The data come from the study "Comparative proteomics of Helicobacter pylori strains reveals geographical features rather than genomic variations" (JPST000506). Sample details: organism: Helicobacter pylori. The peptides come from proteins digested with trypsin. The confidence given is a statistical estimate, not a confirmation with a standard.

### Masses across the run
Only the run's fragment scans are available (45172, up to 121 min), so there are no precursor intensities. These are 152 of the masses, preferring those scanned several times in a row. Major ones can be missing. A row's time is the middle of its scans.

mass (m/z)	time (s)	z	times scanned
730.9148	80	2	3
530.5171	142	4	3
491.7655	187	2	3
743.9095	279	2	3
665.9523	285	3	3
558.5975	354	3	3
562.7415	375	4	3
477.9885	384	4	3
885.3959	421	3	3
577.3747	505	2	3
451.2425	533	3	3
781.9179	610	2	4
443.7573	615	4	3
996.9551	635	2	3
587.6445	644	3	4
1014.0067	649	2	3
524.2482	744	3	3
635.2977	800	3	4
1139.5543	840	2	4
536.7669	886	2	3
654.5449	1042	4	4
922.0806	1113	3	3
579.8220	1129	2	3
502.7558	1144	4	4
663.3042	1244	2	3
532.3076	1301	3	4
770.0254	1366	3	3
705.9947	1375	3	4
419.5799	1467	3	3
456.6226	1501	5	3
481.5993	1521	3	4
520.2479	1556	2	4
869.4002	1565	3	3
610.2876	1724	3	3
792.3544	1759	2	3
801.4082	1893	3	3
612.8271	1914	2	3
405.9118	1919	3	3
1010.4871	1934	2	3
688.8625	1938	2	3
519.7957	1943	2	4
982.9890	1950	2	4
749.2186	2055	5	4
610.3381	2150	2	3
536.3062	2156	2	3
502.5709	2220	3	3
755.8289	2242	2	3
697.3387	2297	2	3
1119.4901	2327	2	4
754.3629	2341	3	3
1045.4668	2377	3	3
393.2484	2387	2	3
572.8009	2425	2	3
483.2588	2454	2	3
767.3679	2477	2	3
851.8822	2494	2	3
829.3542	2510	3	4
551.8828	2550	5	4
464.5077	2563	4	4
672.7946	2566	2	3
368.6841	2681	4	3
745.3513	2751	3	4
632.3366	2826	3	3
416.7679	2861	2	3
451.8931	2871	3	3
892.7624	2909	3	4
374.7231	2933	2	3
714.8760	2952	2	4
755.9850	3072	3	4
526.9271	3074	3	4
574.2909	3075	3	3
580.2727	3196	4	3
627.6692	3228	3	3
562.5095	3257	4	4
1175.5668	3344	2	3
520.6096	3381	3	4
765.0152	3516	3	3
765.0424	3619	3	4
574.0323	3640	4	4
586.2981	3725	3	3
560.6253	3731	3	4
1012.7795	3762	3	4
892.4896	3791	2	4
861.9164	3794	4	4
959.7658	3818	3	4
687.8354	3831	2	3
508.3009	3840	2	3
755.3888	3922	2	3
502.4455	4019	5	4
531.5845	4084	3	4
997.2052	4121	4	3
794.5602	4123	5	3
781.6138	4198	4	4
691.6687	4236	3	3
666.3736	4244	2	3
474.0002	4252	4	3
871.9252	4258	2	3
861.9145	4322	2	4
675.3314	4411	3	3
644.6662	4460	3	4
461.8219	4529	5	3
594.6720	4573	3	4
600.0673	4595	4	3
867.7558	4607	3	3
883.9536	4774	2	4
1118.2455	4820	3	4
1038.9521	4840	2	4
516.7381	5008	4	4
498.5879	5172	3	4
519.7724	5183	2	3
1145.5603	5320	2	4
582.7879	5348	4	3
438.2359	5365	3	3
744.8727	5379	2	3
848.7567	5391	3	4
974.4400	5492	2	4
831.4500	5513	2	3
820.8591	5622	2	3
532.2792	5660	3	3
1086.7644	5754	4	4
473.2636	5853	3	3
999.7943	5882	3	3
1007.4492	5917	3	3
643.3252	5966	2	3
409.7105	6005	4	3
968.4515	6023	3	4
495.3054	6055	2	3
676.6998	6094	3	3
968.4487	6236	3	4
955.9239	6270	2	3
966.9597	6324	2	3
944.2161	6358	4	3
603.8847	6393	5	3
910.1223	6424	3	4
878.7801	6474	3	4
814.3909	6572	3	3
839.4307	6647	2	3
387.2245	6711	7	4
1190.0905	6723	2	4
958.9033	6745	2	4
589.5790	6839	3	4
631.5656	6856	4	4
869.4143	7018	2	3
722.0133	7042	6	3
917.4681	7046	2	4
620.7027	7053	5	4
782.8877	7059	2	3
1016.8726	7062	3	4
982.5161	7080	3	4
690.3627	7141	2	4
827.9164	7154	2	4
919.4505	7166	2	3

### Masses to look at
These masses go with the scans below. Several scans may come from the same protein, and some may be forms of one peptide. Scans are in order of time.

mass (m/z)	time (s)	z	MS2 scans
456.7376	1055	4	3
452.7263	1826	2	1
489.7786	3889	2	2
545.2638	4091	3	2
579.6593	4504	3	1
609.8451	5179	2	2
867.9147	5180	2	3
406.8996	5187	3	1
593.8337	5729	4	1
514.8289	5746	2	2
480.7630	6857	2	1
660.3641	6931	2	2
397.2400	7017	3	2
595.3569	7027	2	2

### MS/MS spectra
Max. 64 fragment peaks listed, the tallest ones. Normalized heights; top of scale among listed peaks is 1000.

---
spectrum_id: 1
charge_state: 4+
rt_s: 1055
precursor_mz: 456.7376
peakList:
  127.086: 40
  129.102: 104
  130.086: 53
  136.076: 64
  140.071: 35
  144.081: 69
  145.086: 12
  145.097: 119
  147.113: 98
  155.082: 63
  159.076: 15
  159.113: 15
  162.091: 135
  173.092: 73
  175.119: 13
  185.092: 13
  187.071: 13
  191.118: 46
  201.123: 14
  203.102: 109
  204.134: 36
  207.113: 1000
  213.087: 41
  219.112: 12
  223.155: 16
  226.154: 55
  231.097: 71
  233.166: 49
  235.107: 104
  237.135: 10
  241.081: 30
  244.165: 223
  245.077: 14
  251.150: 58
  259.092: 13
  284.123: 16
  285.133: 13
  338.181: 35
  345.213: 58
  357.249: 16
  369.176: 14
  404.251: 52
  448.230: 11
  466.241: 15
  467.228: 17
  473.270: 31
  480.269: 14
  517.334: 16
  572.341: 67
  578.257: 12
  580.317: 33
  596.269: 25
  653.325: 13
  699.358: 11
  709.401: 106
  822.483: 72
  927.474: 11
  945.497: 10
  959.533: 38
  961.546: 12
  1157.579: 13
Plausible peptides:
#1 SFATEESLHLHVQTPK: secure, 99%
From: a variant or close relative of DNA gyrase subunit B (gyrB, P55992)
Fragment matches:
207.113	a2
244.165	y2
145.097	internal-AT-CO
203.102	internal-TE-CO
709.401	y6
129.102	y1-H2O
235.107	b2
147.113	y1
173.092	internal-AT
822.483	y7
231.097	internal-TE
572.341	y5
155.082	internal-AT-H2O
251.150	internal-LH
345.213	y3
226.154	y2-H2O
130.086	y1-NH3
191.118	internal-FA-CO
213.087	internal-TE-H2O
959.533	y8
338.181	internal-SLH
473.270	y4
241.081	internal-EE-H2O
467.228	internal-ESLH
223.155	internal-LH-CO
466.241	internal-HVQT
201.123	internal-SL
480.269	y8++
259.092	internal-EE
219.112	internal-FA
237.135	y4++

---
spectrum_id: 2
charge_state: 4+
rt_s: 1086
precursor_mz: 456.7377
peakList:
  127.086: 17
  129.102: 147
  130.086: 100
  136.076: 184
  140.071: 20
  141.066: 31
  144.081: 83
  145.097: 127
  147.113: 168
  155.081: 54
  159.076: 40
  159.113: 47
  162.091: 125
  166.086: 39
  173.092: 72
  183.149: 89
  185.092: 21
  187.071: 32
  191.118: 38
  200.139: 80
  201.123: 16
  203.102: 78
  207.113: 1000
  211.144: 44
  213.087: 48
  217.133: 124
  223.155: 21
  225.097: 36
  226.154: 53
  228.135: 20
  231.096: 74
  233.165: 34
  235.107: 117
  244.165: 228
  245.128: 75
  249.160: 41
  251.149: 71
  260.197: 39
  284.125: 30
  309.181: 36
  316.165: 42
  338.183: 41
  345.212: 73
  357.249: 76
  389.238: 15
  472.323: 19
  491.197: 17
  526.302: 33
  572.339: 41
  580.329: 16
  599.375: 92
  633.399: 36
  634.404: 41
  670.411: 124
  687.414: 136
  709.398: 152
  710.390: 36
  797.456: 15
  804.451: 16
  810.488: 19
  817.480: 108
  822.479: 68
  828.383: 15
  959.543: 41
The same precursor as scan 1. The peaks in common include scan 1's b2, y1, y2, y3, y5, y6, y7 and y8.
Plausible peptides:
#1 SFATEESLHLHVQTPK: secure, 99%
From: a variant or close relative of DNA gyrase subunit B (gyrB, P55992)
Fragment matches:
207.113	a2
244.165	y2
147.113	y1
709.398	y6
129.102	y1-H2O
145.097	internal-AT-CO
235.107	b2
130.086	y1-NH3
203.102	internal-TE-CO
231.096	internal-TE
345.212	y3
173.092	internal-AT
251.149	internal-LH
822.479	y7
155.081	internal-AT-H2O
226.154	y2-H2O
213.087	internal-TE-H2O
959.543	y8
338.183	internal-SLH
572.339	y5
223.155	internal-LH-CO
228.135	y4-H2O++
580.329	y10++
201.123	internal-SL

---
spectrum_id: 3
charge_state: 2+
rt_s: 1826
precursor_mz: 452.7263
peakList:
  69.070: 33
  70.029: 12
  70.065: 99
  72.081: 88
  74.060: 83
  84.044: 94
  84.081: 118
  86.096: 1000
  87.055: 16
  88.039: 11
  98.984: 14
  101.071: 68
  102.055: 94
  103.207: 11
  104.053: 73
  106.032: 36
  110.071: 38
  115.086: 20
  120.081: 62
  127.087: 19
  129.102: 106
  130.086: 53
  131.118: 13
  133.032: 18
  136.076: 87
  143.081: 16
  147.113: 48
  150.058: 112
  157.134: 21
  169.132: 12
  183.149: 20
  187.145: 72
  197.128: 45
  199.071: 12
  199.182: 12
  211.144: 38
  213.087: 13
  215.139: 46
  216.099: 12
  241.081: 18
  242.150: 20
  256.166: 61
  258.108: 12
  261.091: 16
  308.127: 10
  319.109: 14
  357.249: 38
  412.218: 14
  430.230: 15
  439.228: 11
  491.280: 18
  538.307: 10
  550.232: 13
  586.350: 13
Plausible peptides: no reliable match

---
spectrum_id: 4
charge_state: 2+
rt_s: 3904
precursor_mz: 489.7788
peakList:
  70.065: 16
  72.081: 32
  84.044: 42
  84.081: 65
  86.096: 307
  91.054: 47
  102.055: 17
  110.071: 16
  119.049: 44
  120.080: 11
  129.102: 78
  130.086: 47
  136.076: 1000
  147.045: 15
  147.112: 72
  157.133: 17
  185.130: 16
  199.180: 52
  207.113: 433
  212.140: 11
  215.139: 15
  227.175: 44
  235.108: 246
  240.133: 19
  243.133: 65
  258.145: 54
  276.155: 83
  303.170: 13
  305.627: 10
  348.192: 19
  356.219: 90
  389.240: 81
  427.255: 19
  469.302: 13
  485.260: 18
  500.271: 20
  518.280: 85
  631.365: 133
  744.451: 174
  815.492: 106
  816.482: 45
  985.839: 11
Plausible peptides:
#1 YALLELEK: secure, 99%
From: DNA gyrase subunit B (gyrB, P55992)
Fragment matches:
136.076	imm(Y)
207.113	a2
86.096	imm(L/I)
235.108	b2
744.451	y6
631.365	y5
815.492	y7
356.219	internal-LLE
518.280	y4
276.155	y2
389.240	y3
129.102	y1-H2O
147.112	y1
243.133	internal-LE
84.081	imm(K-NH3)
258.145	y2-H2O
199.180	internal-LL-CO
130.086	y1-NH3
227.175	internal-LL
84.044	imm(E-H2O)
500.271	y4-H2O
348.192	b3
427.255	internal-ALLE
485.260	internal-LELE
102.055	imm(E)
157.133	internal-AL-CO
185.130	internal-AL
215.139	internal-LE-CO
469.302	internal-LLEL

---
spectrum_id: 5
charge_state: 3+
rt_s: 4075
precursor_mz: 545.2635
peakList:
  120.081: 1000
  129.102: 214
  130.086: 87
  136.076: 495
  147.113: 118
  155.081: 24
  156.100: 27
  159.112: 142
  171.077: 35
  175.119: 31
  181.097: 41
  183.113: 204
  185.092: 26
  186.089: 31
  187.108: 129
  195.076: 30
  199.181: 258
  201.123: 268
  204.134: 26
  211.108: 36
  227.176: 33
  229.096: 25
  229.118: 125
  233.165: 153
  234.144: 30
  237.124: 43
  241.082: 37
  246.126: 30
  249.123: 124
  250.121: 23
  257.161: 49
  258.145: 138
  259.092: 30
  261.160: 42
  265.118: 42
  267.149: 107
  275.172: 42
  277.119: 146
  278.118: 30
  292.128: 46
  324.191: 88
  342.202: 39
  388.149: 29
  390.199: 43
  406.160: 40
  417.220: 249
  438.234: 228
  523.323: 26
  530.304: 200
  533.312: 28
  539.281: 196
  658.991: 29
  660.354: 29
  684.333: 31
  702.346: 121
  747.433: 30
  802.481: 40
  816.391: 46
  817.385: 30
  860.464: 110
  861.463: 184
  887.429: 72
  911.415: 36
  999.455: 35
Plausible peptides:
#1 EVLFEEANYTYQK: secure, 99%
From: DNA gyrase subunit B (gyrB, P55992)
Fragment matches:
120.081	imm(F)
136.076	imm(Y)
201.123	a2
438.234	y3
129.102	y1-H2O
539.281	y4
233.165	internal-LF-CO
277.119	internal-FE
258.145	y2-NH3
229.118	b2
249.123	internal-FE-CO
702.346	y5
147.113	y1
324.191	b3-H2O
130.086	y1-NH3
887.429	y7
257.161	y2-H2O
292.128	internal-YQ
816.391	y6
390.199	internal-LFE
237.124	internal-YT-CO
265.118	internal-YT
261.160	internal-LF
275.172	y2
406.160	internal-FEE
342.202	b3
241.082	internal-EE-H2O
211.108	b2-H2O
186.089	internal-AN
684.333	y5-H2O
259.092	internal-EE
388.149	internal-FEE-H2O

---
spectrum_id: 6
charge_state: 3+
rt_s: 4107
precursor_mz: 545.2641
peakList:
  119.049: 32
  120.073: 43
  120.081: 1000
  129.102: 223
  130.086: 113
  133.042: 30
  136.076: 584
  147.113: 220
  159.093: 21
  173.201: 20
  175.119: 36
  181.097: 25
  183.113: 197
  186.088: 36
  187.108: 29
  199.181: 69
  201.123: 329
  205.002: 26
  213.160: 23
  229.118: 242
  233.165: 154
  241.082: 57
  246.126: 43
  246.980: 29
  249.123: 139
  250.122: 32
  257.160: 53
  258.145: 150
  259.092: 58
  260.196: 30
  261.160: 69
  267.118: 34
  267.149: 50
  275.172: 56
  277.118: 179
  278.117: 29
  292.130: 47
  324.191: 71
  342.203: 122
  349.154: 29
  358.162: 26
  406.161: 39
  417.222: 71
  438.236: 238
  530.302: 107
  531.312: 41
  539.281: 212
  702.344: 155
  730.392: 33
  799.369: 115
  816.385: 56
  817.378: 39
Same precursor as scan 5. Recurring here: scan 5's b2, b3, y1, y2, y3, y4, y5 and y6.
Plausible peptides:
#1 EVLFEEANYTYQK: secure, 99%
From: DNA gyrase subunit B (gyrB, P55992)
Fragment matches:
120.081	imm(F)
136.076	imm(Y)
201.123	a2
229.118	b2
438.236	y3
129.102	y1-H2O
147.113	y1
539.281	y4
277.118	internal-FE
702.344	y5
233.165	internal-LF-CO
258.145	y2-NH3
249.123	internal-FE-CO
342.203	b3
799.369	y6-NH3
130.086	y1-NH3
324.191	b3-H2O
261.160	internal-LF
259.092	internal-EE
241.082	internal-EE-H2O
275.172	y2
816.385	y6
257.160	y2-H2O
292.130	internal-YQ
406.161	internal-FEE
186.088	internal-AN
213.160	internal-VL

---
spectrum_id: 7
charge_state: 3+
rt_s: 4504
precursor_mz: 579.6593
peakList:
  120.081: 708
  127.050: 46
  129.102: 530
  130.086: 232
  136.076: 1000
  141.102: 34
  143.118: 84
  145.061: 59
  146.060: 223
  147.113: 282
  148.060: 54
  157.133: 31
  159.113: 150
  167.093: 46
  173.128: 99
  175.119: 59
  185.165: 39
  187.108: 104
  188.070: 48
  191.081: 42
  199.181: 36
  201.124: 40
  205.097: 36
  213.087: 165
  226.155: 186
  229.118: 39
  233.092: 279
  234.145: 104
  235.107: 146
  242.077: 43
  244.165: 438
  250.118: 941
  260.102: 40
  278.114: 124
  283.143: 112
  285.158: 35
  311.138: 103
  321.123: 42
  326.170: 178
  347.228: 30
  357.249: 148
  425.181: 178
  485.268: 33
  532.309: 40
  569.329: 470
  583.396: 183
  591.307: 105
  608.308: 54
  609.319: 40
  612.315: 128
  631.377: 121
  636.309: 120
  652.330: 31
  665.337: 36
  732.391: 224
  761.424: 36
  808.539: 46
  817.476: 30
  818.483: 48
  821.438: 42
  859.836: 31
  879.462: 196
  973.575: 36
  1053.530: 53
Plausible peptides:
#1 [Carbamidomethyl]-VSGGLHGVGVSVVNALSK: favoured, 65%
#2 VSGGLH[Carbamidomethyl]GVGVSVVNALSK: outside chance, 5%
#3 anything else: outside chance, 30%
From: DNA gyrase subunit B (gyrB, P55992), if the peptide is right
Fragment matches under the best match:
129.102	a1
147.113	y1
130.086	y1-NH3
631.377	y6
283.143	b3-H2O
234.145	y2
532.309	y5
201.124	y4-NH3++
665.337	b7
973.575	y10
347.228	y3
817.476	y8

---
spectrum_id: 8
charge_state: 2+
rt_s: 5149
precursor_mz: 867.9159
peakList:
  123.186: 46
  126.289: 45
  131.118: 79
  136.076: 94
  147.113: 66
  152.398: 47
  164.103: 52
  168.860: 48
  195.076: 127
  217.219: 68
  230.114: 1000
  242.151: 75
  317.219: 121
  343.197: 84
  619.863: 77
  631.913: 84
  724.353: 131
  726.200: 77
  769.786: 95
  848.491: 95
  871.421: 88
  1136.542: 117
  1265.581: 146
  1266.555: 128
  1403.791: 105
Plausible peptides:
#1 TQLQETYFYEDGLK: probable, 90%
From: DNA gyrase subunit B (gyrB, P55992)
Fragment matches:
230.114	b2
724.353	y6
317.219	y3
136.076	imm(Y)
871.421	y7
343.197	b3
242.151	internal-QL
147.113	y1

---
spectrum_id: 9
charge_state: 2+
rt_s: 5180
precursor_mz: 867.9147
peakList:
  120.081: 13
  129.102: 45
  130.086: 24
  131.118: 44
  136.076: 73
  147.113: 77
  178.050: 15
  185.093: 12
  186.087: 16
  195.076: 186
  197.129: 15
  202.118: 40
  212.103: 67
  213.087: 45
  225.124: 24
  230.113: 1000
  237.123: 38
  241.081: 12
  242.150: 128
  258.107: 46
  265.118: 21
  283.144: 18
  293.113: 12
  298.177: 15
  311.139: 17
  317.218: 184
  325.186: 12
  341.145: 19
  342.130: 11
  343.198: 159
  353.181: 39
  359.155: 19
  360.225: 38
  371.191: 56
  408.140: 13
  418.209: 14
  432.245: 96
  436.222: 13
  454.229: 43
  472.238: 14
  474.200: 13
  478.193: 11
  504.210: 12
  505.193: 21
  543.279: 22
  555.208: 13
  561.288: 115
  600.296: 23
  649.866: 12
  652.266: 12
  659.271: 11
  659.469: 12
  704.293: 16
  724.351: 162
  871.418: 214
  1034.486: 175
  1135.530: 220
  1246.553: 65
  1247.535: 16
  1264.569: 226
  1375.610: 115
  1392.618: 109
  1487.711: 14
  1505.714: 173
Same precursor as scan 8. The peaks in common include scan 8's b2, b3, y1, y3, y6 and y7.
Plausible peptides:
#1 TQLQETYFYEDGLK: secure, 99%
From: DNA gyrase subunit B (gyrB, P55992)
Fragment matches:
230.113	b2
1264.569	y10
1135.530	y9
871.418	y7
317.218	y3
1034.486	y8
1505.714	y12
724.351	y6
343.198	b3
242.150	internal-QL
561.288	y5
1375.610	y11-NH3
1392.618	y11
432.245	y4
147.113	y1
136.076	imm(Y)
212.103	b2-H2O
1246.553	y10-H2O
371.191	internal-LQE
258.107	internal-QE
213.087	b2-NH3
129.102	y1-H2O
454.229	b4-NH3
202.118	a2
353.181	internal-LQE-H2O
237.123	internal-TY-CO
130.086	y1-NH3
600.296	b5
543.279	y5-H2O
265.118	internal-TY
359.155	internal-QET
341.145	internal-QET-H2O
283.144	internal-YF-CO
311.139	internal-YF
1247.535	y10-NH3
1487.711	y12-H2O
472.238	internal-LQET
120.081	imm(F)
408.140	internal-YED
474.200	internal-YFY
555.208	internal-FYED
293.113	internal-YE
325.186	b3-H2O

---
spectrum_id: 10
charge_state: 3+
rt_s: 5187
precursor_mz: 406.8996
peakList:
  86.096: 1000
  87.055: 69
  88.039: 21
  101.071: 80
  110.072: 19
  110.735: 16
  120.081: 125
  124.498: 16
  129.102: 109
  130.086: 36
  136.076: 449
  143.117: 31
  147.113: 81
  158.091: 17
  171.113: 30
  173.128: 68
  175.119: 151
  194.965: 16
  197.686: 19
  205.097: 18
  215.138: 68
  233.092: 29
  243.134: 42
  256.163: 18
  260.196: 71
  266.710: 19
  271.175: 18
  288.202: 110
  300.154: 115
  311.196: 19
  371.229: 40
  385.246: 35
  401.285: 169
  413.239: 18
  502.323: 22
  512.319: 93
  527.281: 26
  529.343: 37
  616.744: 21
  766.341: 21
Plausible peptides:
#1 LEGLNYQILR: secure, 99%
From: DNA gyrase subunit B (gyrB, P55992)
Fragment matches:
86.096	imm(L/I)
136.076	imm(Y)
401.285	y3
175.119	y1
300.154	b3
288.202	y2
512.319	y4-NH3
101.071	imm(Q)
87.055	imm(N)
215.138	a2
243.134	b2
529.343	y4
385.246	a4
143.117	internal-GL-CO
171.113	internal-GL
527.281	b5
413.239	b4
271.175	y2-NH3
158.091	y1-NH3

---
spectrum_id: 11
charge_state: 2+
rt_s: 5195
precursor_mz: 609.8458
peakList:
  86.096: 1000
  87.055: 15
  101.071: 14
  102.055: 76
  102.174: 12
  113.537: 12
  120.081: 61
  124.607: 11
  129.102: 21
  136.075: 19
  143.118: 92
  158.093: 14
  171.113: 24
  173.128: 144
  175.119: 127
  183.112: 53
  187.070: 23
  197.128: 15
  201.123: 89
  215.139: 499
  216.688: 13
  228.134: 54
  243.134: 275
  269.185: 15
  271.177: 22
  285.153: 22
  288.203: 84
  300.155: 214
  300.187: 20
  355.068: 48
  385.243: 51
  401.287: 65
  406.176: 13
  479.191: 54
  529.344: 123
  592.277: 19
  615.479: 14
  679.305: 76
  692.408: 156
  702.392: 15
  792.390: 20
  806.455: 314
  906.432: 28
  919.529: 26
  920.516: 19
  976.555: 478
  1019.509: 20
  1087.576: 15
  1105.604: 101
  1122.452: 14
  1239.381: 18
The same neutral mass as scan 10, in a different charge state and at about the same time. Shared peaks include scan 10's b2, b3, y1, y2, y3 and y4.
Plausible peptides:
#1 LEGLNYQILR: secure, 99%
From: DNA gyrase subunit B (gyrB, P55992)
Fragment matches:
86.096	imm(L/I)
215.139	a2
976.555	y8
806.455	y6
243.134	b2
300.155	b3
692.408	y5
175.119	y1
529.344	y4
1105.604	y9
143.118	internal-GL-CO
288.203	y2
102.055	imm(E)
401.287	y3
228.134	internal-LN
919.529	y7
171.113	internal-GL
187.070	internal-EG
285.153	internal-GLN
271.177	y2-NH3
136.075	imm(Y)
87.055	imm(N)
158.093	y1-NH3
101.071	imm(Q)
Another precursor seems to contribute: SLLNISIGC[Carbamidomethyl]DK (2+, m/z 610.32): b2 201.123, y4 479.191, y5 592.277, y6 679.305, y7 792.390, y8 906.432

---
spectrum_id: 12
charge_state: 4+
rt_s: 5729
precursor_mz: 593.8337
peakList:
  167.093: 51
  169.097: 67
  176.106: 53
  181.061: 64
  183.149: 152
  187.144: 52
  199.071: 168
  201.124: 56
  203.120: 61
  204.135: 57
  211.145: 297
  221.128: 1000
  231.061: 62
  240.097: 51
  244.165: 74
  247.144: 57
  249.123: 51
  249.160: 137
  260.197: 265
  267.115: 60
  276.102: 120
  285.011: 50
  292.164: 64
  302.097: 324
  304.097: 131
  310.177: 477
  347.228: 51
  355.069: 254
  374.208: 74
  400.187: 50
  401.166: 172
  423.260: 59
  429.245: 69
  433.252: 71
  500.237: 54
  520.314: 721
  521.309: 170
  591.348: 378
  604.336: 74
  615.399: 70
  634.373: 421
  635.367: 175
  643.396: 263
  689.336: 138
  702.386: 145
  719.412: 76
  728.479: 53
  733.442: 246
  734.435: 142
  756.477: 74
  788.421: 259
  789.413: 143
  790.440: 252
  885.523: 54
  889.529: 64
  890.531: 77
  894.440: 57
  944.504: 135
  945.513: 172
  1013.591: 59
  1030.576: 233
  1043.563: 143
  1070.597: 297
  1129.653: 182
Plausible peptides:
#1 YLRPLIEQGHVYIAQAPLYK: secure, 99%
From: DNA gyrase subunit B (gyrB, P55992)
Fragment matches:
520.314	y4
310.177	y2
591.348	y5
1070.597	b9
643.396	b5
790.440	y7
702.386	y6-NH3
249.160	a2
719.412	y6
756.477	b6
374.208	internal-PLY
604.336	b10++
433.252	b3
615.399	a5
292.164	y2-H2O
1013.591	b8
423.260	y3
885.523	b7
728.479	a6

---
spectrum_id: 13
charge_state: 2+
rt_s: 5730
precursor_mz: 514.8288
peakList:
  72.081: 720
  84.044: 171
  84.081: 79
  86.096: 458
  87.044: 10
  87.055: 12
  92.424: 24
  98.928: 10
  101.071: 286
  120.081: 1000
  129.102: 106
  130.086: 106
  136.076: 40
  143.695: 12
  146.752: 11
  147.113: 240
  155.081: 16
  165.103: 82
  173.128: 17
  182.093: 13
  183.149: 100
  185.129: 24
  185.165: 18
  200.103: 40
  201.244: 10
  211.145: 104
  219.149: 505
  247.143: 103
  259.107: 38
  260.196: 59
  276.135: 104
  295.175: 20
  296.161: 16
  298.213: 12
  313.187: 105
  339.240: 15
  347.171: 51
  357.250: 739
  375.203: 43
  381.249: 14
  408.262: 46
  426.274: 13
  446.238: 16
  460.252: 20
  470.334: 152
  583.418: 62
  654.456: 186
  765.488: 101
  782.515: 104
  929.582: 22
Plausible peptides:
#1 VFQAILPLK: secure, 99%
From: DNA gyrase subunit B (gyrB, P55992)
Fragment matches:
120.081	imm(F)
357.250	y3
72.081	imm(V)
219.149	a2
86.096	imm(L/I)
101.071	imm(Q)
147.113	y1
654.456	y6
84.044	imm(Q-NH3)
470.334	y4
130.086	y1-NH3
129.102	y1-H2O
313.187	internal-QAI
276.135	internal-FQ
782.515	y7
211.145	internal-LP
247.143	b2
765.488	y7-NH3
183.149	internal-LP-CO
84.081	imm(K-NH3)
583.418	y5
260.196	y2
347.171	internal-FQA
375.203	b3
200.103	internal-QA
185.129	internal-AI
929.582	y8
460.252	internal-FQAI
446.238	b4
339.240	y3-H2O
426.274	internal-QAIL
298.213	internal-AIL

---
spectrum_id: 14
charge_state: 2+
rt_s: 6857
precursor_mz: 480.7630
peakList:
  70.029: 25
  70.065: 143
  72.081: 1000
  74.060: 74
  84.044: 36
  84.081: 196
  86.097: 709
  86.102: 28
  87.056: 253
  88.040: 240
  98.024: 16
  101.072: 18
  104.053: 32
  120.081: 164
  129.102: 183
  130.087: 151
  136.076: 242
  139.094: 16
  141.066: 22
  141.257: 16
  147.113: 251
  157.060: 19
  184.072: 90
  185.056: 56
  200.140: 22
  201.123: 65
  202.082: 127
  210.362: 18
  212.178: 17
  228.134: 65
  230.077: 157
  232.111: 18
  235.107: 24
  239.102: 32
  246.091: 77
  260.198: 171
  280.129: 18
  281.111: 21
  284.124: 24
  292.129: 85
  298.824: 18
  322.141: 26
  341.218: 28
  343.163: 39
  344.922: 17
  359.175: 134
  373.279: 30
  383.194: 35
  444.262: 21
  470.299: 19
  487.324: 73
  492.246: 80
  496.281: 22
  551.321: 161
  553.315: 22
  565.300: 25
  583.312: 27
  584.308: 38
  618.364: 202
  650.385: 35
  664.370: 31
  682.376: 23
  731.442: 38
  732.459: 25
Plausible peptides:
#1 NDLMNLLK: secure, 99%
From: DNA gyrase subunit B (gyrB, P55992)
Fragment matches:
86.097	imm(L/I)
87.056	a1
147.113	y1
88.040	imm(D)
618.364	y5
84.081	imm(K-NH3)
129.102	y1-H2O
260.198	y2
230.077	b2
130.087	y1-NH3
359.175	internal-LMN
202.082	a2
487.324	y4
343.163	b3
731.442	y6
104.053	imm(M)
373.279	y3
341.218	internal-NLL
470.299	y4-NH3

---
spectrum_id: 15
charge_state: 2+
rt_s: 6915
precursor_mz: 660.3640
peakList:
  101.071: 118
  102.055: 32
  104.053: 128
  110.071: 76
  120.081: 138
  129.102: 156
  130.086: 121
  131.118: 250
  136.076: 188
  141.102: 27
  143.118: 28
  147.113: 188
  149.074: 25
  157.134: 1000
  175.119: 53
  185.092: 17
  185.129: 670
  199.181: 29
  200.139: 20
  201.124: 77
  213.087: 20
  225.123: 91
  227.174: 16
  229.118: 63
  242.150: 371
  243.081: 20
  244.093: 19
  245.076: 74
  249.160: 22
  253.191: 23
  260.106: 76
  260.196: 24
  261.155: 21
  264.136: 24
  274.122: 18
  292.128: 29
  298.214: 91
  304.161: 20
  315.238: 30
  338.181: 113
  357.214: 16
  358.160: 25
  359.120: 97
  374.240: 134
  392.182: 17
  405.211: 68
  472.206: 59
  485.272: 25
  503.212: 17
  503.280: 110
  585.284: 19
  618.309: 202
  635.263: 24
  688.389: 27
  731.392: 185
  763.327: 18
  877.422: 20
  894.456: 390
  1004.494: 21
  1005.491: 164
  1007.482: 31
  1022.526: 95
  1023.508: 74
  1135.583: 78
Plausible peptides:
#1 AILQYIDENIK: secure, 99%
From: a variant or close relative of DNA gyrase subunit B (gyrB, P55992)
Fragment matches:
157.134	a2
185.129	b2
894.456	y7
242.150	internal-LQ
618.309	y5
136.076	imm(Y)
147.113	y1
731.392	y6
1005.491	y8-NH3
129.102	y1-H2O
374.240	y3
130.086	y1-NH3
101.071	imm(Q)
503.280	y4
359.120	internal-DEN
298.214	b3
201.124	internal-ID-CO
245.076	internal-DE
405.211	internal-LQY
229.118	internal-ID
472.206	internal-IDEN
102.055	imm(E)
199.181	internal-IL-CO
292.128	internal-QY
485.272	y4-H2O
358.160	internal-IDE
264.136	internal-QY-CO
260.196	y2
1004.494	y8-H2O
877.422	y7-NH3
244.093	internal-EN
392.182	internal-YID
357.214	y3-NH3
227.174	internal-IL

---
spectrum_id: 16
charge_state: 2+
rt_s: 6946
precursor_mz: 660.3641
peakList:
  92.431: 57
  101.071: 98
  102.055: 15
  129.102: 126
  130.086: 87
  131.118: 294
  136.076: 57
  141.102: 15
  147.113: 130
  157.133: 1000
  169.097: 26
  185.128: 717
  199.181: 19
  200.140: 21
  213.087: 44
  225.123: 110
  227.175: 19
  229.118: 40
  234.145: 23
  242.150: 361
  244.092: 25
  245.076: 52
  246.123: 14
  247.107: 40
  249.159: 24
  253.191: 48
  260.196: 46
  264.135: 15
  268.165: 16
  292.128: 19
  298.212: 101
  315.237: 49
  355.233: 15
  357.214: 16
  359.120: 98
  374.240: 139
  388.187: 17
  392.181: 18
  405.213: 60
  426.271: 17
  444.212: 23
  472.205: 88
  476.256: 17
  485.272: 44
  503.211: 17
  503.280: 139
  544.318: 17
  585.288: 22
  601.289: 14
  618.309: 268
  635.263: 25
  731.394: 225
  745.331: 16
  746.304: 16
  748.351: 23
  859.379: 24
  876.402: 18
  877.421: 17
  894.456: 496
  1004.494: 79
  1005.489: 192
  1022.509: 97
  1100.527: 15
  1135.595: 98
The same precursor as scan 15. Recurring here: that scan's b3, y1, y2, y3, y4, y5, y6 and y7.
Plausible peptides:
#1 AILQYIDENIK: secure, 99%
From: a variant or close relative of DNA gyrase subunit B (gyrB, P55992)
Fragment matches:
157.133	a2
185.128	b2
894.456	y7
242.150	internal-LQ
618.309	y5
731.394	y6
1005.489	y8-NH3
374.240	y3
503.280	y4
147.113	y1
129.102	y1-H2O
298.212	b3
101.071	imm(Q)
1135.595	y9
359.120	internal-DEN
1022.509	y8
472.205	internal-IDEN
130.086	y1-NH3
1004.494	y8-H2O
405.213	internal-LQY
136.076	imm(Y)
245.076	internal-DE
260.196	y2
485.272	y4-H2O
229.118	internal-ID
244.092	internal-EN
227.175	internal-IL
292.128	internal-QY
199.181	internal-IL-CO
392.181	internal-YID
877.421	y7-NH3
426.271	b4
357.214	y3-NH3
355.233	internal-ILQ
102.055	imm(E)
264.135	internal-QY-CO

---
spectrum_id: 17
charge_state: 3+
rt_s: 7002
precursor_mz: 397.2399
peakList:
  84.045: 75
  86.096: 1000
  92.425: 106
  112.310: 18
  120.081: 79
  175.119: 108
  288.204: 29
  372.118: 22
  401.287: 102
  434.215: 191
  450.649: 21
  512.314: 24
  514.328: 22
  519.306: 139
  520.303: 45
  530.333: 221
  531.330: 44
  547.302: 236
Plausible peptides:
#1 RYNLLEILR: secure, 99%
From: DNA gyrase subunit B (gyrB, P55992)
Fragment matches:
86.096	imm(L/I)
547.302	b4
530.333	y4
434.215	b3
519.306	a4
175.119	y1
401.287	y3
84.045	imm(E-H2O)
288.204	y2
512.314	y4-H2O

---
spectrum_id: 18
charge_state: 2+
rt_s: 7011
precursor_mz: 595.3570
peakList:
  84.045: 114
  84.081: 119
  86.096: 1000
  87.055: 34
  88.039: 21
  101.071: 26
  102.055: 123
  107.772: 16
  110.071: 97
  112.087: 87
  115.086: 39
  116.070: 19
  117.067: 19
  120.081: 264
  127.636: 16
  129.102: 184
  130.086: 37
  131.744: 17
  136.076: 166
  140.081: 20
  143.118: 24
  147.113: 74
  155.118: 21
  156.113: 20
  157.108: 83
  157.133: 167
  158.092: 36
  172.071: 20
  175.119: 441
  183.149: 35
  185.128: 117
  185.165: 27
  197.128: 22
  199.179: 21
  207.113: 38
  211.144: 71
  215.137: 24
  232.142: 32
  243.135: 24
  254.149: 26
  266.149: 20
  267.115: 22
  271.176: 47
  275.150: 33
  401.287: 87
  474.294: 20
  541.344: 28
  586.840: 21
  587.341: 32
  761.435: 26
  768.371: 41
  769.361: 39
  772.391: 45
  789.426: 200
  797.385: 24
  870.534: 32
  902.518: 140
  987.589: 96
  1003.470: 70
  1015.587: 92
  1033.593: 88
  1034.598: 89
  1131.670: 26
Plausible peptides:
#1 RYNLLEILR: secure, 98%
From: DNA gyrase subunit B (gyrB, P55992)
Fragment matches:
86.096	imm(L/I)
175.119	y1
789.426	b6
136.076	imm(Y)
902.518	b7
102.055	imm(E)
84.045	imm(E-H2O)
1015.587	b8
1034.598	y8 iso1
1033.593	y8
112.087	imm(R-NH3)
401.287	y3
157.108	y1-H2O
271.176	y2-NH3
772.391	b6-NH3
158.092	y1-NH3
87.055	imm(N)
870.534	y7
243.135	internal-LE
215.137	internal-LE-CO
586.840	precursor-NH3++

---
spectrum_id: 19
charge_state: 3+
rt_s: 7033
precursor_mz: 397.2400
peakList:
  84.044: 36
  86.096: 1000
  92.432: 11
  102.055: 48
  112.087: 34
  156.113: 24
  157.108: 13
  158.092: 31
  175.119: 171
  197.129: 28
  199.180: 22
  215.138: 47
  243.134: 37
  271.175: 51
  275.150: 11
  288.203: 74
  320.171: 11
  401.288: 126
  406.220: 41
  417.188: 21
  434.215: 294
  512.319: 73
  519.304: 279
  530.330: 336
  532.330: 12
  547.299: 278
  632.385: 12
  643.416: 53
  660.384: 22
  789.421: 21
The same precursor as scan 17. Recurring here: scan 17's b3, b4, y1, y2, y3 and y4.
Plausible peptides:
#1 RYNLLEILR: secure, 99%
From: DNA gyrase subunit B (gyrB, P55992)
Fragment matches:
86.096	imm(L/I)
530.330	y4
434.215	b3
519.304	a4
547.299	b4
175.119	y1
401.288	y3
288.203	y2
512.319	y4-H2O
643.416	y5
271.175	y2-NH3
102.055	imm(E)
215.138	internal-LE-CO
406.220	a3
243.134	internal-LE
84.044	imm(E-H2O)
112.087	imm(R-NH3)
158.092	y1-NH3
660.384	b5
789.421	b6
417.188	b3-NH3
157.108	y1-H2O
632.385	a5
320.171	b2

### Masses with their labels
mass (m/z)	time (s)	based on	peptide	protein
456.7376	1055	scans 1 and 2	SFATEESLHLHVQTPK	a variant or close relative of gyrB
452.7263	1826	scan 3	not assigned	-
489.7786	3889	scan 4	YALLELEK	gyrB
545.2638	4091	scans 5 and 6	EVLFEEANYTYQK	gyrB
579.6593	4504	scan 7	[Carbamidomethyl]-VSGGLHGVGVSVVNALSK (uncertain)	gyrB, if the peptide is right
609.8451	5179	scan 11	LEGLNYQILR	gyrB
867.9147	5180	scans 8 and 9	TQLQETYFYEDGLK	gyrB
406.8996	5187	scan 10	LEGLNYQILR	gyrB
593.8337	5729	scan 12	YLRPLIEQGHVYIAQAPLYK	gyrB
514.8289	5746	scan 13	VFQAILPLK	gyrB
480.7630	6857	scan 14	NDLMNLLK	gyrB
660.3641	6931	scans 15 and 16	AILQYIDENIK	a variant or close relative of gyrB
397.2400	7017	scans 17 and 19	RYNLLEILR	gyrB
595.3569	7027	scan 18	RYNLLEILR	gyrB

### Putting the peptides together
- Scans 1, 2, 4, 5, 6, 8, 9, 10, 11, 12, 13, 14, 15, 16, 17, 18 and 19: 10 peptides of DNA gyrase subunit B (gyrB, P55992) or of its close relatives. Scan 7 may belong here too.